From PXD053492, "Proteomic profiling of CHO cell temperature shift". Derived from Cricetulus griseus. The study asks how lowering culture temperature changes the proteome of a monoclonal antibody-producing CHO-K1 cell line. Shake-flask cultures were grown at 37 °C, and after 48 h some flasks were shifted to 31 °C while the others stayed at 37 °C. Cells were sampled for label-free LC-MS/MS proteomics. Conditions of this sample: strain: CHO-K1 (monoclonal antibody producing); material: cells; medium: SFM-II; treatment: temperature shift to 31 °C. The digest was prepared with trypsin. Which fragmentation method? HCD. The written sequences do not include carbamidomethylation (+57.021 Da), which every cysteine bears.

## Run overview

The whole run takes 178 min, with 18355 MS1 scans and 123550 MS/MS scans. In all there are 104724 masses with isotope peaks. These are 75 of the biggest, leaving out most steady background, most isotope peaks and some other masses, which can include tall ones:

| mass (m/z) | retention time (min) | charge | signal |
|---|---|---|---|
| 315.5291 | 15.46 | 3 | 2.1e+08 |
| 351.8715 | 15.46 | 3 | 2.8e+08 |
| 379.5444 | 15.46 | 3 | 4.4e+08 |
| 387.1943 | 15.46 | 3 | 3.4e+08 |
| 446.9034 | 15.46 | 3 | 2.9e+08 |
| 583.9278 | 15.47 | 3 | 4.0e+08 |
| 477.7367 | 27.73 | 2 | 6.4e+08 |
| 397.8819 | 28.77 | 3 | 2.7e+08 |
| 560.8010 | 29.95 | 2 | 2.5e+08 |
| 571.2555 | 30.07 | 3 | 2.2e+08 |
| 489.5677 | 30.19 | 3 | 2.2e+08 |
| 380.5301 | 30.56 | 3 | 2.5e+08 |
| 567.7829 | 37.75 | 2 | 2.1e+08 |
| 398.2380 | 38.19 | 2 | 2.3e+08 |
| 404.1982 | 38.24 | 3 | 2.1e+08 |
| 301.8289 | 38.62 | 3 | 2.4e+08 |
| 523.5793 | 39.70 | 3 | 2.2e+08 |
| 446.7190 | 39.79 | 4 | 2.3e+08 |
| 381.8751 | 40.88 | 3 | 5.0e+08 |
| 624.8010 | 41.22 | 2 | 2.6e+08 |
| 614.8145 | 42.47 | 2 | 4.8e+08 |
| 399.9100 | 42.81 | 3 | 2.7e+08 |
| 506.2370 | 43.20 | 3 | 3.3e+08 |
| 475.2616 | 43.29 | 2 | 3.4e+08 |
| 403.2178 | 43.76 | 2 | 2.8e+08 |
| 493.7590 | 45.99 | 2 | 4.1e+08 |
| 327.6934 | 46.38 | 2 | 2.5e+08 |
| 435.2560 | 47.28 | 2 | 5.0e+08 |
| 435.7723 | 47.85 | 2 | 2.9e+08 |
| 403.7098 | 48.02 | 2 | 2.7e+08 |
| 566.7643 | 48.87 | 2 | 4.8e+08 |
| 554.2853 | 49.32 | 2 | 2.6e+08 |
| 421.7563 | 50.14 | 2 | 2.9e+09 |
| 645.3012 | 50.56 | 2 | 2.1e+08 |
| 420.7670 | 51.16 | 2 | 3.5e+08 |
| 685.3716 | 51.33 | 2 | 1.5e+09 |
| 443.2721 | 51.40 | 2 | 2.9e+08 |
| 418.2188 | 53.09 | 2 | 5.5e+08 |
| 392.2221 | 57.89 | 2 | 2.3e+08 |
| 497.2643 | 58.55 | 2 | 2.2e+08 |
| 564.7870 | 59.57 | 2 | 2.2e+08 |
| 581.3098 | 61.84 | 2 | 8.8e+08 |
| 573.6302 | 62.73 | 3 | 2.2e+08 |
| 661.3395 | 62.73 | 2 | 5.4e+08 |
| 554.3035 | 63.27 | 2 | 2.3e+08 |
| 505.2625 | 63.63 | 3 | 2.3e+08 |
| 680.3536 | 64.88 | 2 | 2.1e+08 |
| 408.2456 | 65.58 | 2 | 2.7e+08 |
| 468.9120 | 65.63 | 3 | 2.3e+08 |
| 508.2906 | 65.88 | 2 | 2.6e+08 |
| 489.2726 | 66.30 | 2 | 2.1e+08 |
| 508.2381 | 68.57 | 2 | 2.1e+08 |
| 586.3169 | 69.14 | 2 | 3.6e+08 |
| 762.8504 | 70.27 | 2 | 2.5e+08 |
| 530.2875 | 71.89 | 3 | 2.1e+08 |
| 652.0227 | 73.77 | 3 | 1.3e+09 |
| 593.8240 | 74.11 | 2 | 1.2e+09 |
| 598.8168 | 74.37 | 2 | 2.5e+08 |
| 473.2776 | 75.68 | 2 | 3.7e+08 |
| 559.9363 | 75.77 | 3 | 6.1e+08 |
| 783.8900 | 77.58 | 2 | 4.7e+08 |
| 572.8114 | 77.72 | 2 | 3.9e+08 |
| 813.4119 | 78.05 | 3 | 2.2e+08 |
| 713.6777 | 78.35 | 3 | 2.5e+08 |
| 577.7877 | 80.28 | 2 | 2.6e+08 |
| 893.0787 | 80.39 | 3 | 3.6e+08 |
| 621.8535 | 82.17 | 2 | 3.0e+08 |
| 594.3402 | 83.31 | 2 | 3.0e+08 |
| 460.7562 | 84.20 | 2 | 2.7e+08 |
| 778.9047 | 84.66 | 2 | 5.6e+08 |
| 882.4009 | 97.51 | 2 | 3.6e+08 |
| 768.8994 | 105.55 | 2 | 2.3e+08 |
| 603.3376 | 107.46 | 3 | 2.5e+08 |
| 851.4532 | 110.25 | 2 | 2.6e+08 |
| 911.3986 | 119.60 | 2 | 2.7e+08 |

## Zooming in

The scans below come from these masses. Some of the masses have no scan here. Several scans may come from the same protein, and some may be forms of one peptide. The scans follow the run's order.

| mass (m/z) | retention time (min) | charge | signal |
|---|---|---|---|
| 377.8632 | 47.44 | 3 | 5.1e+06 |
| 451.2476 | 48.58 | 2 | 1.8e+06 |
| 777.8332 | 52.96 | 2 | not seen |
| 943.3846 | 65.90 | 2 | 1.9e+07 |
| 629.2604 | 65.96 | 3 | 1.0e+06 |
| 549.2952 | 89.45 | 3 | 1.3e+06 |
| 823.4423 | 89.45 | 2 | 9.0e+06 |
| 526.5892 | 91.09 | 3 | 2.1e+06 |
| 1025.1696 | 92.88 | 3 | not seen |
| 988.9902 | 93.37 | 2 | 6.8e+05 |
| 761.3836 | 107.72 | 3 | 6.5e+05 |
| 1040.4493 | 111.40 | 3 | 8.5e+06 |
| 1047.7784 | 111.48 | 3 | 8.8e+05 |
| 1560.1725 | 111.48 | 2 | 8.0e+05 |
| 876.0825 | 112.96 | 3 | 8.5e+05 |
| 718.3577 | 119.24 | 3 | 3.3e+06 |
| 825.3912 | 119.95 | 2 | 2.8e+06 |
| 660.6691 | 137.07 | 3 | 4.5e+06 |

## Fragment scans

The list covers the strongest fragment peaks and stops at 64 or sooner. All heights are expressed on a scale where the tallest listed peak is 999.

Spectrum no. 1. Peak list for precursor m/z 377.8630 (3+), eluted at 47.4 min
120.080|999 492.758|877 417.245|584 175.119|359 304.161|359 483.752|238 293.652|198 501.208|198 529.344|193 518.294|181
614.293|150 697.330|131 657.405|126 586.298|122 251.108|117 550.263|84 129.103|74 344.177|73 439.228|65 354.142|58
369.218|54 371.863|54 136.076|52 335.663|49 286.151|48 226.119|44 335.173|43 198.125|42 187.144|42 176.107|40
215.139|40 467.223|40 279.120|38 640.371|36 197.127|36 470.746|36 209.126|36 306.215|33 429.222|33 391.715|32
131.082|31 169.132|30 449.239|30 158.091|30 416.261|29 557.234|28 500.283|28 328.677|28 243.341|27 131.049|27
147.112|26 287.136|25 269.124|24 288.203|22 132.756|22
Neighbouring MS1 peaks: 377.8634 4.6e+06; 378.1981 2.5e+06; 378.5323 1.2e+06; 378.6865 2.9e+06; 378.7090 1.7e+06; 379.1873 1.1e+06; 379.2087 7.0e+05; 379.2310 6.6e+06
Peptide call: EMKPQTIER
Assignment confidence: 0.98
Also possible: none close
Protein: RNA binding motif protein 44 (A0A8C2QCJ0)
Ions assigned: y3 (417.245) | y1 (175.119) | y2 (304.161) | y4 (518.294) | b5 (614.293) | b6-H2O (697.330) | a5 (586.298) | precursor-H2O^3 (371.863) | y2-H2O (286.151) | y3^2 (209.126) | y1-NH3 (158.091) | y4-H2O (500.283) | y2-NH3 (287.136)

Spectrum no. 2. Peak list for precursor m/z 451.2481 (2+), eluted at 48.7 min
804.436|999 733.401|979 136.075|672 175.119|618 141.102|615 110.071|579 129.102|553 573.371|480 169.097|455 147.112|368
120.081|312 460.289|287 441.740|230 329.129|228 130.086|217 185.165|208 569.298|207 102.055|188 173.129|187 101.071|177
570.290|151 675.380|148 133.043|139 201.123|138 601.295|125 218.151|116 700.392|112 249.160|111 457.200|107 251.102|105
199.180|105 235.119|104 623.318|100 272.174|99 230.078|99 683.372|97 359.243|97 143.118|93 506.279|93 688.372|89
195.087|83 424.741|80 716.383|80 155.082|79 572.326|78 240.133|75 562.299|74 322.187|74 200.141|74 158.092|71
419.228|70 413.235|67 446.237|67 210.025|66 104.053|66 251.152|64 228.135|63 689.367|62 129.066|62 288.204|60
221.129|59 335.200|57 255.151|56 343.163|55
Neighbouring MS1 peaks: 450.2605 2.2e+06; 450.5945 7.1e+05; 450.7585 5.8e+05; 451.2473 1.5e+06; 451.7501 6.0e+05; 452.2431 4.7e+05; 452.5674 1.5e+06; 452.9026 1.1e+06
Peptide call: PACLTALR
Assignment confidence: 0.99
Also possible: none close
Protein: Deoxyhypusine hydroxylase (Dohh, A0A3L7HHJ9)
Ions assigned: y7 (804.436) | y6 (733.401) | y1 (175.119) | a2 (141.102) | y5 (573.371) | b2 (169.097) | y4 (460.289) | b3 (329.129) | imm. C(cam) (133.043) | y3 (359.243) | y6-NH3 (716.383) | y1-NH3 (158.092) | y2 (288.204)

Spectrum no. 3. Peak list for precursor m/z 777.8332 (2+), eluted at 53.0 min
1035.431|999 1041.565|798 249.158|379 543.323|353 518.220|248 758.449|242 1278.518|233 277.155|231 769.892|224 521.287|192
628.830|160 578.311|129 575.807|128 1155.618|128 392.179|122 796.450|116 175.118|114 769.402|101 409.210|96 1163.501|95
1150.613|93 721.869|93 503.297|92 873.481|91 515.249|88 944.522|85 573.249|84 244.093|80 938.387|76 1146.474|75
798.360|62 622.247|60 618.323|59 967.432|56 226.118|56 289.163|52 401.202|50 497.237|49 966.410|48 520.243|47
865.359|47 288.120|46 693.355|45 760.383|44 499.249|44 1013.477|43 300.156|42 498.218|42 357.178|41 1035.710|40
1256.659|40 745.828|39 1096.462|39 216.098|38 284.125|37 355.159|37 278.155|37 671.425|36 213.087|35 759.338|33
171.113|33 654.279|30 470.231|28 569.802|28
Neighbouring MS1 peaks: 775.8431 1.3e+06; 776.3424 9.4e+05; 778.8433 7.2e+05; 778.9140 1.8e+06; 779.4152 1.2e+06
Peptide call: YLDQPCCDTINR
Assignment confidence: 0.99
Also possible: none close
Protein: Rab GDP dissociation inhibitor (Gdi2, G3GR73)
Ions assigned: y8 (1035.431) | a2 (249.158) | y8^2 (518.220) | y10 (1278.518) | b2 (277.155) | b3 (392.179) | y1 (175.118) | y9 (1163.501) | y4 (503.297) | y9-H2O^2 (573.249) | y7 (938.387) | y9-NH3 (1146.474) | y5 (618.323) | y2 (289.163) | b4 (520.243) | internal-LDQ (357.178)

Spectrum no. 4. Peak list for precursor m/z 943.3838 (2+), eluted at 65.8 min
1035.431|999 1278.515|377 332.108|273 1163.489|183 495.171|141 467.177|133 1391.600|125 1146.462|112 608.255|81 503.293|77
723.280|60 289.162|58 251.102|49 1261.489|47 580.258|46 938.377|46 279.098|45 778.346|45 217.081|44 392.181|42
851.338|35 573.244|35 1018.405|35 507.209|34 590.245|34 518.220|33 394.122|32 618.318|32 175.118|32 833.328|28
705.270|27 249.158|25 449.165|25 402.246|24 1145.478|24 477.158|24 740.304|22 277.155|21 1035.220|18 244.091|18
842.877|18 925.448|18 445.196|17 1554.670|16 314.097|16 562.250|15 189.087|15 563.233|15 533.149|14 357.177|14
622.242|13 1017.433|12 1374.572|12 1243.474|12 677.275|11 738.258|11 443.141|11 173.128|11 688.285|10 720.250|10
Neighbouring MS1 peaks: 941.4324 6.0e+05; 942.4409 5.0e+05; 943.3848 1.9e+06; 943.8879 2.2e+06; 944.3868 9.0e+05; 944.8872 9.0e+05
Against scan 3, this peptide measures about 331.10 Da heavier. Shared peaks include scan 3's y2, y4, y5, y7, y8, y8^2, y9 and y10. Moved by the same mass: scan 3's b2 to 608.255 (b5 here), b3 to 723.280 (b6 here), b4 to 851.338 (b7 here).
Peptide call: TDDYLDQPCCDTINR
Assignment confidence: 0.99
Also possible: none close
Protein: Rab GDP dissociation inhibitor (Gdi2, G3GR73)
Ions assigned: y8 (1035.431) | y10 (1278.515) | b3 (332.108) | y9 (1163.489) | b4 (495.171) | a4 (467.177) | y11 (1391.600) | y9-NH3 (1146.462) | b5 (608.255) | y4 (503.293) | b6 (723.280) | y2 (289.162) | internal-DY-CO (251.102) | y10-NH3 (1261.489) | a5 (580.258) | y7 (938.377) | internal-DY (279.098) | y6 (778.346) | b2 (217.081) | internal-DYL (392.181) | b7 (851.338) | y9-H2O^2 (573.244) | y8-NH3 (1018.405) | internal-DDYL (507.209) | b5-H2O (590.245) | y8^2 (518.220) | internal-DDY (394.122) | y5 (618.318) | y1 (175.118) | b7-H2O (833.328) | b6-H2O (705.270) | internal-YL-CO (249.158) | y3 (402.246) | y9-H2O (1145.478) | b4-H2O (477.158) | internal-YL (277.155) | internal-DQ (244.091) | y12 (1554.670) | b3-H2O (314.097) | a2 (189.087) | internal-PCCD (533.149) | internal-LDQ (357.177) | y11-NH3 (1374.572)

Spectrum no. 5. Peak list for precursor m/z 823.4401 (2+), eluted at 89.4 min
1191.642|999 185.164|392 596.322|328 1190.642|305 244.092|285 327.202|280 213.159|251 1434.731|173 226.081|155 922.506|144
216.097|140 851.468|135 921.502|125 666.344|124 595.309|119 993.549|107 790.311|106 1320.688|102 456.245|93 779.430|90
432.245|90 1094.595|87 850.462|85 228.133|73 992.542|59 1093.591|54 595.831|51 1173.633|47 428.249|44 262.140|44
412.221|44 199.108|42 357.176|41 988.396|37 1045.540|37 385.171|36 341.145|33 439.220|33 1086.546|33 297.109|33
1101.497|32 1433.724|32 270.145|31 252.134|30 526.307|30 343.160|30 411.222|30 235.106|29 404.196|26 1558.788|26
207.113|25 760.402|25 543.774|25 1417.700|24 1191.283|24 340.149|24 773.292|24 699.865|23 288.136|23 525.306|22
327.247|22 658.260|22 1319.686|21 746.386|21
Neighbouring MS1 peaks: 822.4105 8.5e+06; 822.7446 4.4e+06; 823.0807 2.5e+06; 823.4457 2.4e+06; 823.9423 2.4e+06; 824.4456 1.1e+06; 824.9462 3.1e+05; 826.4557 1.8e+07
Peptide call: VINEPTAAALAYGLDK
Assignment confidence: 0.99
Also possible: none close
Protein: Stress-70 protein, mitochondrial (HSPA9, O35501)
Ions assigned: a2 (185.164) | y12 (1190.642) | b3 (327.202) | b2 (213.159) | y9 isotope (922.506) | y9 (921.502) | y6 (666.344) | y5 (595.309) | b4 (456.245) | y7 (779.430) | y4 (432.245) | y8 (850.462) | y10 (992.542) | y11 (1093.591) | y12^2 (595.831) | a4 (428.249) | y2 (262.140) | internal-PTAAA (412.221) | internal-INE (357.176) | internal-NEP (341.145) | b4-NH3 (439.220) | y14 (1433.724) | internal-PTA (270.145) | internal-PTA-H2O (252.134) | internal-PTAAAL (525.306) | y13 (1319.686)

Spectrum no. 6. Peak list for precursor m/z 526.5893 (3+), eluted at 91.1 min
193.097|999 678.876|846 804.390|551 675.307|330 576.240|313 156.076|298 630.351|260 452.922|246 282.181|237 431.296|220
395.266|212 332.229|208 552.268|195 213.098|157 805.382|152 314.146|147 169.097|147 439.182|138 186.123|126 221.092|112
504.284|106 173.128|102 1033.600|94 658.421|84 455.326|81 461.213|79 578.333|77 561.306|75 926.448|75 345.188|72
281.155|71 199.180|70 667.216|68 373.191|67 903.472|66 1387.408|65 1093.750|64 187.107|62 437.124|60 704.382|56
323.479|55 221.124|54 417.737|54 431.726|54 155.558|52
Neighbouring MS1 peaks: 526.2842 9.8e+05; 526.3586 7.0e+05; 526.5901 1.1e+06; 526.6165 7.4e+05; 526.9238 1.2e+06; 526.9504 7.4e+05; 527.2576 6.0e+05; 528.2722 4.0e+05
Peptide call: KFDLGQDVVDFTGH
Assignment confidence: 0.99
Also possible: none close
Protein: Rab GDP dissociation inhibitor (Gdi2, G3GR73)
Ions assigned: b7 (804.390) | y6 (675.307) | y5 (576.240) | y1 (156.076) | y2 (213.098) | y3 (314.146) | b4 (504.284) | y4 (461.213) | b5 (561.306) | b6^2 (345.188) | b5^2 (281.155) | b3-H2O (373.191) | b8 (903.472)

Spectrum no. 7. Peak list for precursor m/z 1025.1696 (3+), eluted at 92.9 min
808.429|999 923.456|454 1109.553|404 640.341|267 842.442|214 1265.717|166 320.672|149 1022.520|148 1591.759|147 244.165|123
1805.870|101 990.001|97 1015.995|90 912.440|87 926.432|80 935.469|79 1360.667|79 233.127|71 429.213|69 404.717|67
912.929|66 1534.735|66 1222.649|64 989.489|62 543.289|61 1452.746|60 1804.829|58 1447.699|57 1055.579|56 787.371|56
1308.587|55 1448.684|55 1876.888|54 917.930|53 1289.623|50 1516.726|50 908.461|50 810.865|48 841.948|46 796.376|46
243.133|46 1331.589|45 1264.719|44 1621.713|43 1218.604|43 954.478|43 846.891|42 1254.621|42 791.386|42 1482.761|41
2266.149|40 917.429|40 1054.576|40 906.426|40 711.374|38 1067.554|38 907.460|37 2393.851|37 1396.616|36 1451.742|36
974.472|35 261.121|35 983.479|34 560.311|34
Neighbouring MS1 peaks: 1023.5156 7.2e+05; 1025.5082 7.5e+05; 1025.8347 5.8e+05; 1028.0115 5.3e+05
Peptide call: LEWLQQHPGEAASSGPYLSVDPAPPAAER
Assignment confidence: 0.99
Also possible: none close
Protein: Deoxyhypusine hydroxylase (Dohh, A0A3L7HHJ9)
Ions assigned: y8 (808.429) | y9 (923.456) | y11 (1109.553) | y6 (640.341) | y6^2 (320.672) | y10 (1022.520) | b15 (1591.759) | b17^2 (926.432) | b7 (935.469) | b12 (1360.667) | internal-PY-CO (233.127) | b3 (429.213) | y8^2 (404.717) | b14 (1534.735) | y12 (1222.649) | y5 (543.289) | b13 (1447.699) | b15-H2O^2 (787.371) | b17-NH3^2 (917.930) | b11 (1289.623) | b14-H2O (1516.726) | b15^2 (796.376) | b2 (243.133) | b10 (1218.604) | y14 (1482.761) | b17-H2O^2 (917.429) | y9-NH3 (906.426) | y7 (711.374) | b18-NH3^2 (974.472) | internal-PY (261.121) | internal-PYLSV (560.311)

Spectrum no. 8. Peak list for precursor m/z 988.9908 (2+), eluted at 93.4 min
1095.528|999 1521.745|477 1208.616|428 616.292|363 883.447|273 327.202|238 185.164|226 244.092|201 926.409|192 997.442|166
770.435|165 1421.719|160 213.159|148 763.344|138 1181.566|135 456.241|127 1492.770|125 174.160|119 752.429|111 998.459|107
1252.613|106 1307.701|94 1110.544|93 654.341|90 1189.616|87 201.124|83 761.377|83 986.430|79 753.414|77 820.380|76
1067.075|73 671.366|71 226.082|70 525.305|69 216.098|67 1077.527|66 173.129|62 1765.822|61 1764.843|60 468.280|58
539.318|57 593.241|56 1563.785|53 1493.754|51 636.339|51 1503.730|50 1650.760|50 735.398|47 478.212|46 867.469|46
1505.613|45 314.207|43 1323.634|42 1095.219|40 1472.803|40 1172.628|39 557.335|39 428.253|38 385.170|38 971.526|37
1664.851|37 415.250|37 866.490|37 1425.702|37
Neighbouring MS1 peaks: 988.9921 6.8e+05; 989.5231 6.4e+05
Relative to scan 5, the neutral mass is about 331.10 Da heavier. Recurring here: scan 5's b2, b3 and b4. Moved by the same mass: scan 5's y2 to 593.241 (y5 here), y4 to 763.344 (y7 here), y5 to 926.409 (y8 here), y6 to 997.442 (y9 here), y7 to 1110.544 (y10 here).
Peptide call: VINEPTAAALAYGLDKSED
Assignment confidence: 0.99
Also possible: none close
Protein: Stress-70 protein, mitochondrial (HSPA9, O35501)
Ions assigned: y15 (1521.745) | b3 (327.202) | a2 (185.164) | y8 (926.409) | y9 (997.442) | b2 (213.159) | y7 (763.344) | y11 (1181.566) | b4 (456.241) | y12 (1252.613) | y10 (1110.544) | b6 (654.341) | y15^2 (761.377) | internal-PTAAAL (525.305) | y17 (1764.843) | y5 (593.241) | b6-H2O (636.339) | y15-H2O (1503.730) | y16 (1650.760) | y4 (478.212) | b9 (867.469) | y13 (1323.634) | a4 (428.253)

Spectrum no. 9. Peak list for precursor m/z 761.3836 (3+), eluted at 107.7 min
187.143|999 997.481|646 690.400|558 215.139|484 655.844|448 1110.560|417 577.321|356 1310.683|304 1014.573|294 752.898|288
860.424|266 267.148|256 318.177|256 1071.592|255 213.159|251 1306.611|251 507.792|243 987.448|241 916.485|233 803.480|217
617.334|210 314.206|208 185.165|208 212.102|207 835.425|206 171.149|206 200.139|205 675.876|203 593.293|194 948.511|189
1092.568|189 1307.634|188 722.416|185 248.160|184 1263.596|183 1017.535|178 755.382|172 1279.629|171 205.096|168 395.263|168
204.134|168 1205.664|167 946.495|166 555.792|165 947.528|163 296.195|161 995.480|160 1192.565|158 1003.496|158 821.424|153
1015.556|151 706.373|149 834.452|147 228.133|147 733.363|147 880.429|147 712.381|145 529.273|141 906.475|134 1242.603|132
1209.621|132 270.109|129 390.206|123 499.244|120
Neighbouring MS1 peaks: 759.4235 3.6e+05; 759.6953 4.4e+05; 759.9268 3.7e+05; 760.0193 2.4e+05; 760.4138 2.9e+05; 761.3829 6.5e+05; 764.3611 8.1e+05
Peptide call: KFDLGQ(+0.98)DVVDFTGHSLALYR
Assignment confidence: 0.35
Also possible: KFDLGQDVVDFTGHSLALYR selected as M+1 (0.15)
The 1 Da shift has two readings: isotope or deamidation.
Protein: Rab GDP dissociation inhibitor (Gdi2, G3GR73), if the peptide is right
Ions assigned, taking the likeliest candidate: y8 (916.485) | y6 (722.416) | y9 (1017.535) | precursor-H2O^3 (755.382) | y11 (1279.629) | y18-NH3^2 (995.480) | b9 (1003.496)

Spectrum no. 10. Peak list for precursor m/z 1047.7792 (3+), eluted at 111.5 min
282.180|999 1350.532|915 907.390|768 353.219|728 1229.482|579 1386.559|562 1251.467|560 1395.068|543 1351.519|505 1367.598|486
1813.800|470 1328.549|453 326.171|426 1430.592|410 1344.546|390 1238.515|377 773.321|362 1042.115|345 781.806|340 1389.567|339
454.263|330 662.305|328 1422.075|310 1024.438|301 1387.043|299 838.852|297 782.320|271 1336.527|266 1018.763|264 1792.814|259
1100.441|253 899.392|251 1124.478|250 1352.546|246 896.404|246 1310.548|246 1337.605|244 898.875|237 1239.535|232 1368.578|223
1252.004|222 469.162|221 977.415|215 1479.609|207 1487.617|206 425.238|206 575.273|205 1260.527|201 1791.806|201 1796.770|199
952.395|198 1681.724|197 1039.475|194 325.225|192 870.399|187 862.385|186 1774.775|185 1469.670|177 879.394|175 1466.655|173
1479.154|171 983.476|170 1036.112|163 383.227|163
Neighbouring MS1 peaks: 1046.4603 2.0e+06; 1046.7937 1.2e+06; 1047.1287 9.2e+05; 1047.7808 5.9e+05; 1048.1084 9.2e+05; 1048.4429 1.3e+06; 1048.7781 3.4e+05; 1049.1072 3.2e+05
Peptide call: APLATGEDDDDEVPDLVENFDEASKNEAN and a sodium ion in place of a proton (+21.982 Da), position not fixed by the fragments
Assignment confidence: 0.90
Also possible: none close
Protein: Transcription factor BTF3 (A0A8C2LNH2)
Ions assigned: b3 (282.180) | y12-NH3 (1350.532) | y16^2 (907.390) | b4 (353.219) | b12 (1229.482) | y25-NH3^2 (1386.559) | y25^2 (1395.068) | y12 (1367.598) | y16 (1813.800) | b13 (1328.549) | internal-EVP (326.171) | y26^2 (1430.592) | y24^2 (1344.546) | y11 (1238.515) | precursor-NH3^3 (1042.115) | b5 (454.263) | y6 (662.305) | y26-NH3^2 (1422.075) | b11 (1100.441) | y10 (1124.478) | b13-H2O (1310.548) | y16-NH3^2 (898.875) | y9 (977.415) | y5 (575.273) | y16-NH3 (1796.770) | a4 (325.225) | b9 (870.399) | y8 (862.385) | b17 (1774.775) | y13 (1466.655) | internal-PLAT (383.227)

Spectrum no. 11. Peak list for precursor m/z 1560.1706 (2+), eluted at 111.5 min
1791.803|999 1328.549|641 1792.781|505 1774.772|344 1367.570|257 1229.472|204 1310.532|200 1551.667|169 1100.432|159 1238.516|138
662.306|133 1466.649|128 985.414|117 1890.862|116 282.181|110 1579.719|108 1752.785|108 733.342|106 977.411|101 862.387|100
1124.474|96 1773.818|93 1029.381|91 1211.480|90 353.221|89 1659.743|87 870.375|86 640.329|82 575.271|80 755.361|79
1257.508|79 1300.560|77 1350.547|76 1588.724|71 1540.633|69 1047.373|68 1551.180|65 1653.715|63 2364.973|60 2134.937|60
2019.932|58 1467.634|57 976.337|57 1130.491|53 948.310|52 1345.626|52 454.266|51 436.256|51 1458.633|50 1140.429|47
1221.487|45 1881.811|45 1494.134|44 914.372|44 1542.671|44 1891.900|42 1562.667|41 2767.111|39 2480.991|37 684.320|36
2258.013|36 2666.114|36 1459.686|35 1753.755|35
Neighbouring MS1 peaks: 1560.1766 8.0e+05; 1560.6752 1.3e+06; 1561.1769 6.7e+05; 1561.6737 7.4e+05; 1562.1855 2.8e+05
Against scan 10, this peptide measures about 21.99 Da lighter. Recurring here: that scan's y5, y6, y8, y9, y10, y11, y12 and y13. Shifted by that mass: that scan's b17 to 1752.785, y16 to 1791.803.
Peptide call: APLATGEDDDDEVPDLVENFDEASKNEAN
Assignment confidence: 0.99
Also possible: none close
Protein: Transcription factor BTF3 (A0A8C2LNH2)
Ions assigned: y16 (1791.803) | b13 (1328.549) | y16-NH3 (1774.772) | y12 (1367.570) | b12 (1229.472) | b13-H2O (1310.532) | precursor-NH3^2 (1551.667) | b11 (1100.432) | y11 (1238.516) | y6 (662.306) | y13 (1466.649) | b10 (985.414) | y17 (1890.862) | b3 (282.181) | y14 (1579.719) | b17 (1752.785) | y7 (733.342) | y9 (977.411) | y8 (862.387) | y10 (1124.474) | y16-H2O (1773.818) | b12-H2O (1211.480) | b4 (353.221) | b9 (870.375) | b7 (640.329) | y5 (575.271) | b8 (755.361) | y12-NH3 (1350.547) | b15 (1540.633) | precursor-H2O^2 (1551.180) | b16 (1653.715) | y21 (2364.973) | y19 (2134.937) | y18 (2019.932) | y27-NH3^2 (1467.634) | b5 (454.266) | b5-H2O (436.256) | b27^2 (1458.633) | y11-NH3 (1221.487) | b18 (1881.811) | b28^2 (1494.134) | y14-NH3 (1562.667) | y25 (2767.111) | y24 (2666.114)

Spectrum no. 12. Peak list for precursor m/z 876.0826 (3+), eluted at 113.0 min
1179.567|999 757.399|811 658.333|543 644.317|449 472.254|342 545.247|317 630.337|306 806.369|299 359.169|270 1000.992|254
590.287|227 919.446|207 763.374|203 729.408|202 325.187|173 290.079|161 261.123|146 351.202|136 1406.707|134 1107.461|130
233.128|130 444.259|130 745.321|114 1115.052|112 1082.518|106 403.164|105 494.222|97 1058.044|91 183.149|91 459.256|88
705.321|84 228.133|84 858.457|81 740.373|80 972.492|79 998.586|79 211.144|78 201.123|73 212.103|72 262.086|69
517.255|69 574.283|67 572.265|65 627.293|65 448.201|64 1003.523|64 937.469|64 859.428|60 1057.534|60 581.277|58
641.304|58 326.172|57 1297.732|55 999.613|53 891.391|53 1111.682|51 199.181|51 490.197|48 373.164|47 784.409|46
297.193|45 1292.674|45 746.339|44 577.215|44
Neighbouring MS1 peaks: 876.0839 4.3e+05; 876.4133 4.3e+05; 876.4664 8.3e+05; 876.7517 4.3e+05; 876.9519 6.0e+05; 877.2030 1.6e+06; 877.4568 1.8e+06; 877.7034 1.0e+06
Peptide call: CELSSSVQTDINLPYLTMDASGPK
Assignment confidence: 0.99
Also possible: none close
Protein: Stress-70 protein, mitochondrial (HSPA9, O35501)
Ions assigned: y11 (1179.567) | y8 (806.369) | y11^2 (590.287) | y9 (919.446) | internal-NLP (325.187) | b2 (290.079) | y13 (1406.707) | b10 (1107.461) | b7-H2O (745.321) | y10 (1082.518) | b3 (403.164) | y5 (459.256) | y7 (705.321) | a2 (262.086) | y6 (574.283) | y16-H2O^2 (859.428) | y11-H2O^2 (581.277) | b8 (891.391) | b4 (490.197) | y12 (1292.674)

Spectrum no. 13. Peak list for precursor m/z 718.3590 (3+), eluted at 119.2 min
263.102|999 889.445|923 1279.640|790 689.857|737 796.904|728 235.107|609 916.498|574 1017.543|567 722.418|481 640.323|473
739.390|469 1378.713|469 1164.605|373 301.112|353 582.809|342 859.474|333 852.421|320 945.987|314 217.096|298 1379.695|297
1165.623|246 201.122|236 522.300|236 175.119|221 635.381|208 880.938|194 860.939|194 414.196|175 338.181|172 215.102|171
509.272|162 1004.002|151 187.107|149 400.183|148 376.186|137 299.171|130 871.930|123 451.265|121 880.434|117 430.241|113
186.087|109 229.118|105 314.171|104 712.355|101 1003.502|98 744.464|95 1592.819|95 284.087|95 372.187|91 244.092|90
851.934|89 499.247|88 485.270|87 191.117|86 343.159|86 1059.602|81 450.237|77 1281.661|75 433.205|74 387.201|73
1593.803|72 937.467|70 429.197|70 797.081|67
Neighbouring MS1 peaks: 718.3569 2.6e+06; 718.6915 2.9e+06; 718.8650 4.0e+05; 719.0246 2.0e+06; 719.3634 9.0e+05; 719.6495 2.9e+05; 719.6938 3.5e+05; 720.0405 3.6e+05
Peptide call: FDLGQDVVDFTGHSLALYR
Assignment confidence: 0.99
Also possible: none close
Protein: Rab GDP dissociation inhibitor (Gdi2, G3GR73)
Ions assigned: b2 (263.102) | y16^2 (889.445) | y11 (1279.640) | y12^2 (689.857) | y14^2 (796.904) | a2 (235.107) | y8 (916.498) | y9 (1017.543) | y6 (722.418) | y11^2 (640.323) | y13^2 (739.390) | y12 (1378.713) | y10 (1164.605) | internal-GQD (301.112) | y10^2 (582.809) | y7 (859.474) | y15-NH3^2 (852.421) | y17^2 (945.987) | internal-SL (201.122) | y4 (522.300) | y1 (175.119) | y5 (635.381) | y16-NH3^2 (880.938) | y15^2 (860.939) | internal-DLGQ (414.196) | y2 (338.181) | internal-DV (215.102) | y9^2 (509.272) | y18^2 isotope (1004.002) | internal-DV-CO (187.107) | internal-GQDV (400.183) | b3 (376.186) | internal-LGQ (299.171) | y3 (451.265) | y16-H2O^2 (880.434) | y7^2 (430.241) | internal-GQ (186.087) | internal-DL (229.118) | internal-DVV (314.171) | precursor-H2O^3 (712.355) | y18^2 (1003.502) | y14 (1592.819) | internal-QD (244.092) | y15-H2O^2 (851.934) | internal-QDV (343.159) | y8-NH3^2 (450.237) | b4 (433.205) | y17-NH3^2 (937.467) | internal-DVVD (429.197)

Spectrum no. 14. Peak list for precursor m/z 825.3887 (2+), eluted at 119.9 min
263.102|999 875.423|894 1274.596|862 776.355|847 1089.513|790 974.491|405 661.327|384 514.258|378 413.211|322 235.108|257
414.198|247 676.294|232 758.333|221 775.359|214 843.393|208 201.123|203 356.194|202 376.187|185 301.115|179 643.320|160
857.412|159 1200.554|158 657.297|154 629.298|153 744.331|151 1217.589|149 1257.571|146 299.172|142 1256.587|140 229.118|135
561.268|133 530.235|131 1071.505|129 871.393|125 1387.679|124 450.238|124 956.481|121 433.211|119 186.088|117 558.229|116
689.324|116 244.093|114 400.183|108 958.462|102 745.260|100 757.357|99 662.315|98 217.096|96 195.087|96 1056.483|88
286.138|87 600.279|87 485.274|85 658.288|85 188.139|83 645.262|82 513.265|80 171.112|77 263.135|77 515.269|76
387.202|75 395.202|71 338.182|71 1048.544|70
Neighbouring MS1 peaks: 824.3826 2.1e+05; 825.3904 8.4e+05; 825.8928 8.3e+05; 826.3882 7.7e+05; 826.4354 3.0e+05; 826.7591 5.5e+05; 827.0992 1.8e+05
Against scan 13, the neutral mass is about 503.29 Da lighter. Recurring here: that scan's b2, b3 and b4. Moved by the same mass: scan 13's y8 to 413.211 (y4 here), y9 to 514.258 (y5 here), y10 to 661.327 (y6 here), y11 to 776.355 (y7 here), y12 to 875.423 (y8 here).
Peptide call: FDLGQDVVDFTGHSL
Assignment confidence: 0.99
Also possible: none close
Protein: Rab GDP dissociation inhibitor (Gdi2, G3GR73)
Ions assigned: b2 (263.102) | y8 (875.423) | y12 (1274.596) | y7 (776.355) | y10 (1089.513) | y9 (974.491) | y6 (661.327) | y5 (514.258) | y4 (413.211) | a2 (235.108) | internal-DLGQ (414.198) | b6 (676.294) | b7-NH3 (758.333) | b7 (775.359) | y2-H2O (201.123) | y3 (356.194) | b3 (376.187) | internal-GQD (301.115) | y6-H2O (643.320) | b8-NH3 (857.412) | y11-NH3 (1200.554) | y12-NH3^2 (629.298) | y11 (1217.589) | y12-NH3 (1257.571) | internal-LGQ (299.172) | y12-H2O (1256.587) | internal-DL (229.118) | b5 (561.268) | y10-H2O (1071.505) | y13 (1387.679) | y9-H2O (956.481) | b4 (433.211) | internal-GQ (186.088) | internal-QD (244.093) | internal-GQDV (400.183) | b7-H2O (757.357) | internal-GH (195.087) | internal-DLG (286.138) | y11-H2O^2 (600.279) | b6-H2O (658.288) | internal-LG (171.112) | y4-H2O (395.202) | y3-H2O (338.182)

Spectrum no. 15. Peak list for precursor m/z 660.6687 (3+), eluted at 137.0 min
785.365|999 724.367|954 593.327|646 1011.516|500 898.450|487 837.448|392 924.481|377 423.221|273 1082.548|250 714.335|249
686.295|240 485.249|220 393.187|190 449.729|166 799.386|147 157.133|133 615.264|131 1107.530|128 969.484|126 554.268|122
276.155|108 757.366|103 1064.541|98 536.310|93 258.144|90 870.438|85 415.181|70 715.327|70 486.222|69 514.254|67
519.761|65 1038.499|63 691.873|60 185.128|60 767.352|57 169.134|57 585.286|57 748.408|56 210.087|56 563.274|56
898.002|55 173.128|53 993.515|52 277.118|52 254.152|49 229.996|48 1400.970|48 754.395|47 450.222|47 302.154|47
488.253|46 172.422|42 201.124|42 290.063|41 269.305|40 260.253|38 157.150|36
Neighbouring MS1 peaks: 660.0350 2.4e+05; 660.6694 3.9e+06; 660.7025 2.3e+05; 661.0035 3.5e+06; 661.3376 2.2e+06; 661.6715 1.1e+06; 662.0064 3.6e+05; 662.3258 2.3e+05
Peptide call: VPSTEAEALASSLMGLFEK
Assignment confidence: 0.98
Also possible: none close
Protein: Rab GDP dissociation inhibitor (Gdi2, G3GR73)
Ions assigned: b8 (785.365) | y6 (724.367) | y5 (593.327) | y9 (1011.516) | b9 (898.450) | y7 (837.448) | y8 (924.481) | y3 (423.221) | y10 (1082.548) | b7 (714.335) | internal-AL-CO (157.133) | internal-PSTEAE (615.264) | b10 (969.484) | y2 (276.155) | a8 (757.366) | y10-H2O (1064.541) | y4 (536.310) | y2-H2O (258.144) | internal-PSTE (415.181) | internal-PSTEA (486.222) | b5 (514.254) | b11-H2O (1038.499) | internal-AL (185.128) | b8-H2O (767.352) | a2 (169.134) | b6 (585.286) | internal-SL-CO (173.128) | y9-H2O (993.515) | internal-FE (277.118) | internal-LMG (302.154) | internal-SL (201.124)

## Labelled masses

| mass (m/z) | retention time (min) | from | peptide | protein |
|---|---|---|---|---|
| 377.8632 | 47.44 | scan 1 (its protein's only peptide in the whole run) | EMKPQTIER | RNA binding motif protein 44 (A0A8C2QCJ0) (rests on one peptide) |
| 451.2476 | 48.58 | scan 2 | PACLTALR | Dohh |
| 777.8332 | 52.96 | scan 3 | YLDQPCCDTINR | Gdi2 |
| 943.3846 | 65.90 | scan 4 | TDDYLDQPCCDTINR | Gdi2 |
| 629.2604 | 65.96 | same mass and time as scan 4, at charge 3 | TDDYLDQPCCDTINR | Gdi2 |
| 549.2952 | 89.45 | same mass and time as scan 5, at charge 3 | VINEPTAAALAYGLDK | HSPA9 |
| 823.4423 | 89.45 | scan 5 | VINEPTAAALAYGLDK | HSPA9 |
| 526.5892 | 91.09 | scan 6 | KFDLGQDVVDFTGH | Gdi2 |
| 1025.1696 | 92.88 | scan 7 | LEWLQQHPGEAASSGPYLSVDPAPPAAER | Dohh |
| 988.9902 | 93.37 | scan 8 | VINEPTAAALAYGLDKSED | HSPA9 |
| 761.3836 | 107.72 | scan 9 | KFDLGQ(+0.98)DVVDFTGHSLALYR (only a guess) | Gdi2, if the peptide is right |
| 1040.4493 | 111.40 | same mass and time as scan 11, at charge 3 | APLATGEDDDDEVPDLVENFDEASKNEAN | Transcription factor BTF3 (A0A8C2LNH2) |
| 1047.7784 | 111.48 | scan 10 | APLATGEDDDDEVPDLVENFDEASKNEAN + a sodium ion in place of a proton (+21.982 Da) (site open) | Transcription factor BTF3 (A0A8C2LNH2) |
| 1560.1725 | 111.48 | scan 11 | APLATGEDDDDEVPDLVENFDEASKNEAN | Transcription factor BTF3 (A0A8C2LNH2) |
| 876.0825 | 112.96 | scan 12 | CELSSSVQTDINLPYLTMDASGPK | HSPA9 |
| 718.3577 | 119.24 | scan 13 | FDLGQDVVDFTGHSLALYR | Gdi2 |
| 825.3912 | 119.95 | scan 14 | FDLGQDVVDFTGHSL | Gdi2 |
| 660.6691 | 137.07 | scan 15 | VPSTEAEALASSLMGLFEK | Gdi2 |

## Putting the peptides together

- Scans 2 and 7: 2 peptides of Deoxyhypusine hydroxylase (Dohh, A0A3L7HHJ9). These scans cover residues 129-157 and 253-260 of its 302 residues.
- Scans 3, 4, 6, 13, 14 and 15: 6 peptides of Rab GDP dissociation inhibitor (Gdi2, G3GR73). These scans cover residues 119-137 and 174-208 of its 445 residues. Scan 9 may belong here too.
- Scans 5, 8 and 12: 3 peptides of Stress-70 protein, mitochondrial (HSPA9, O35501). These scans cover residues 219-237 and 317-340 of its 679 residues.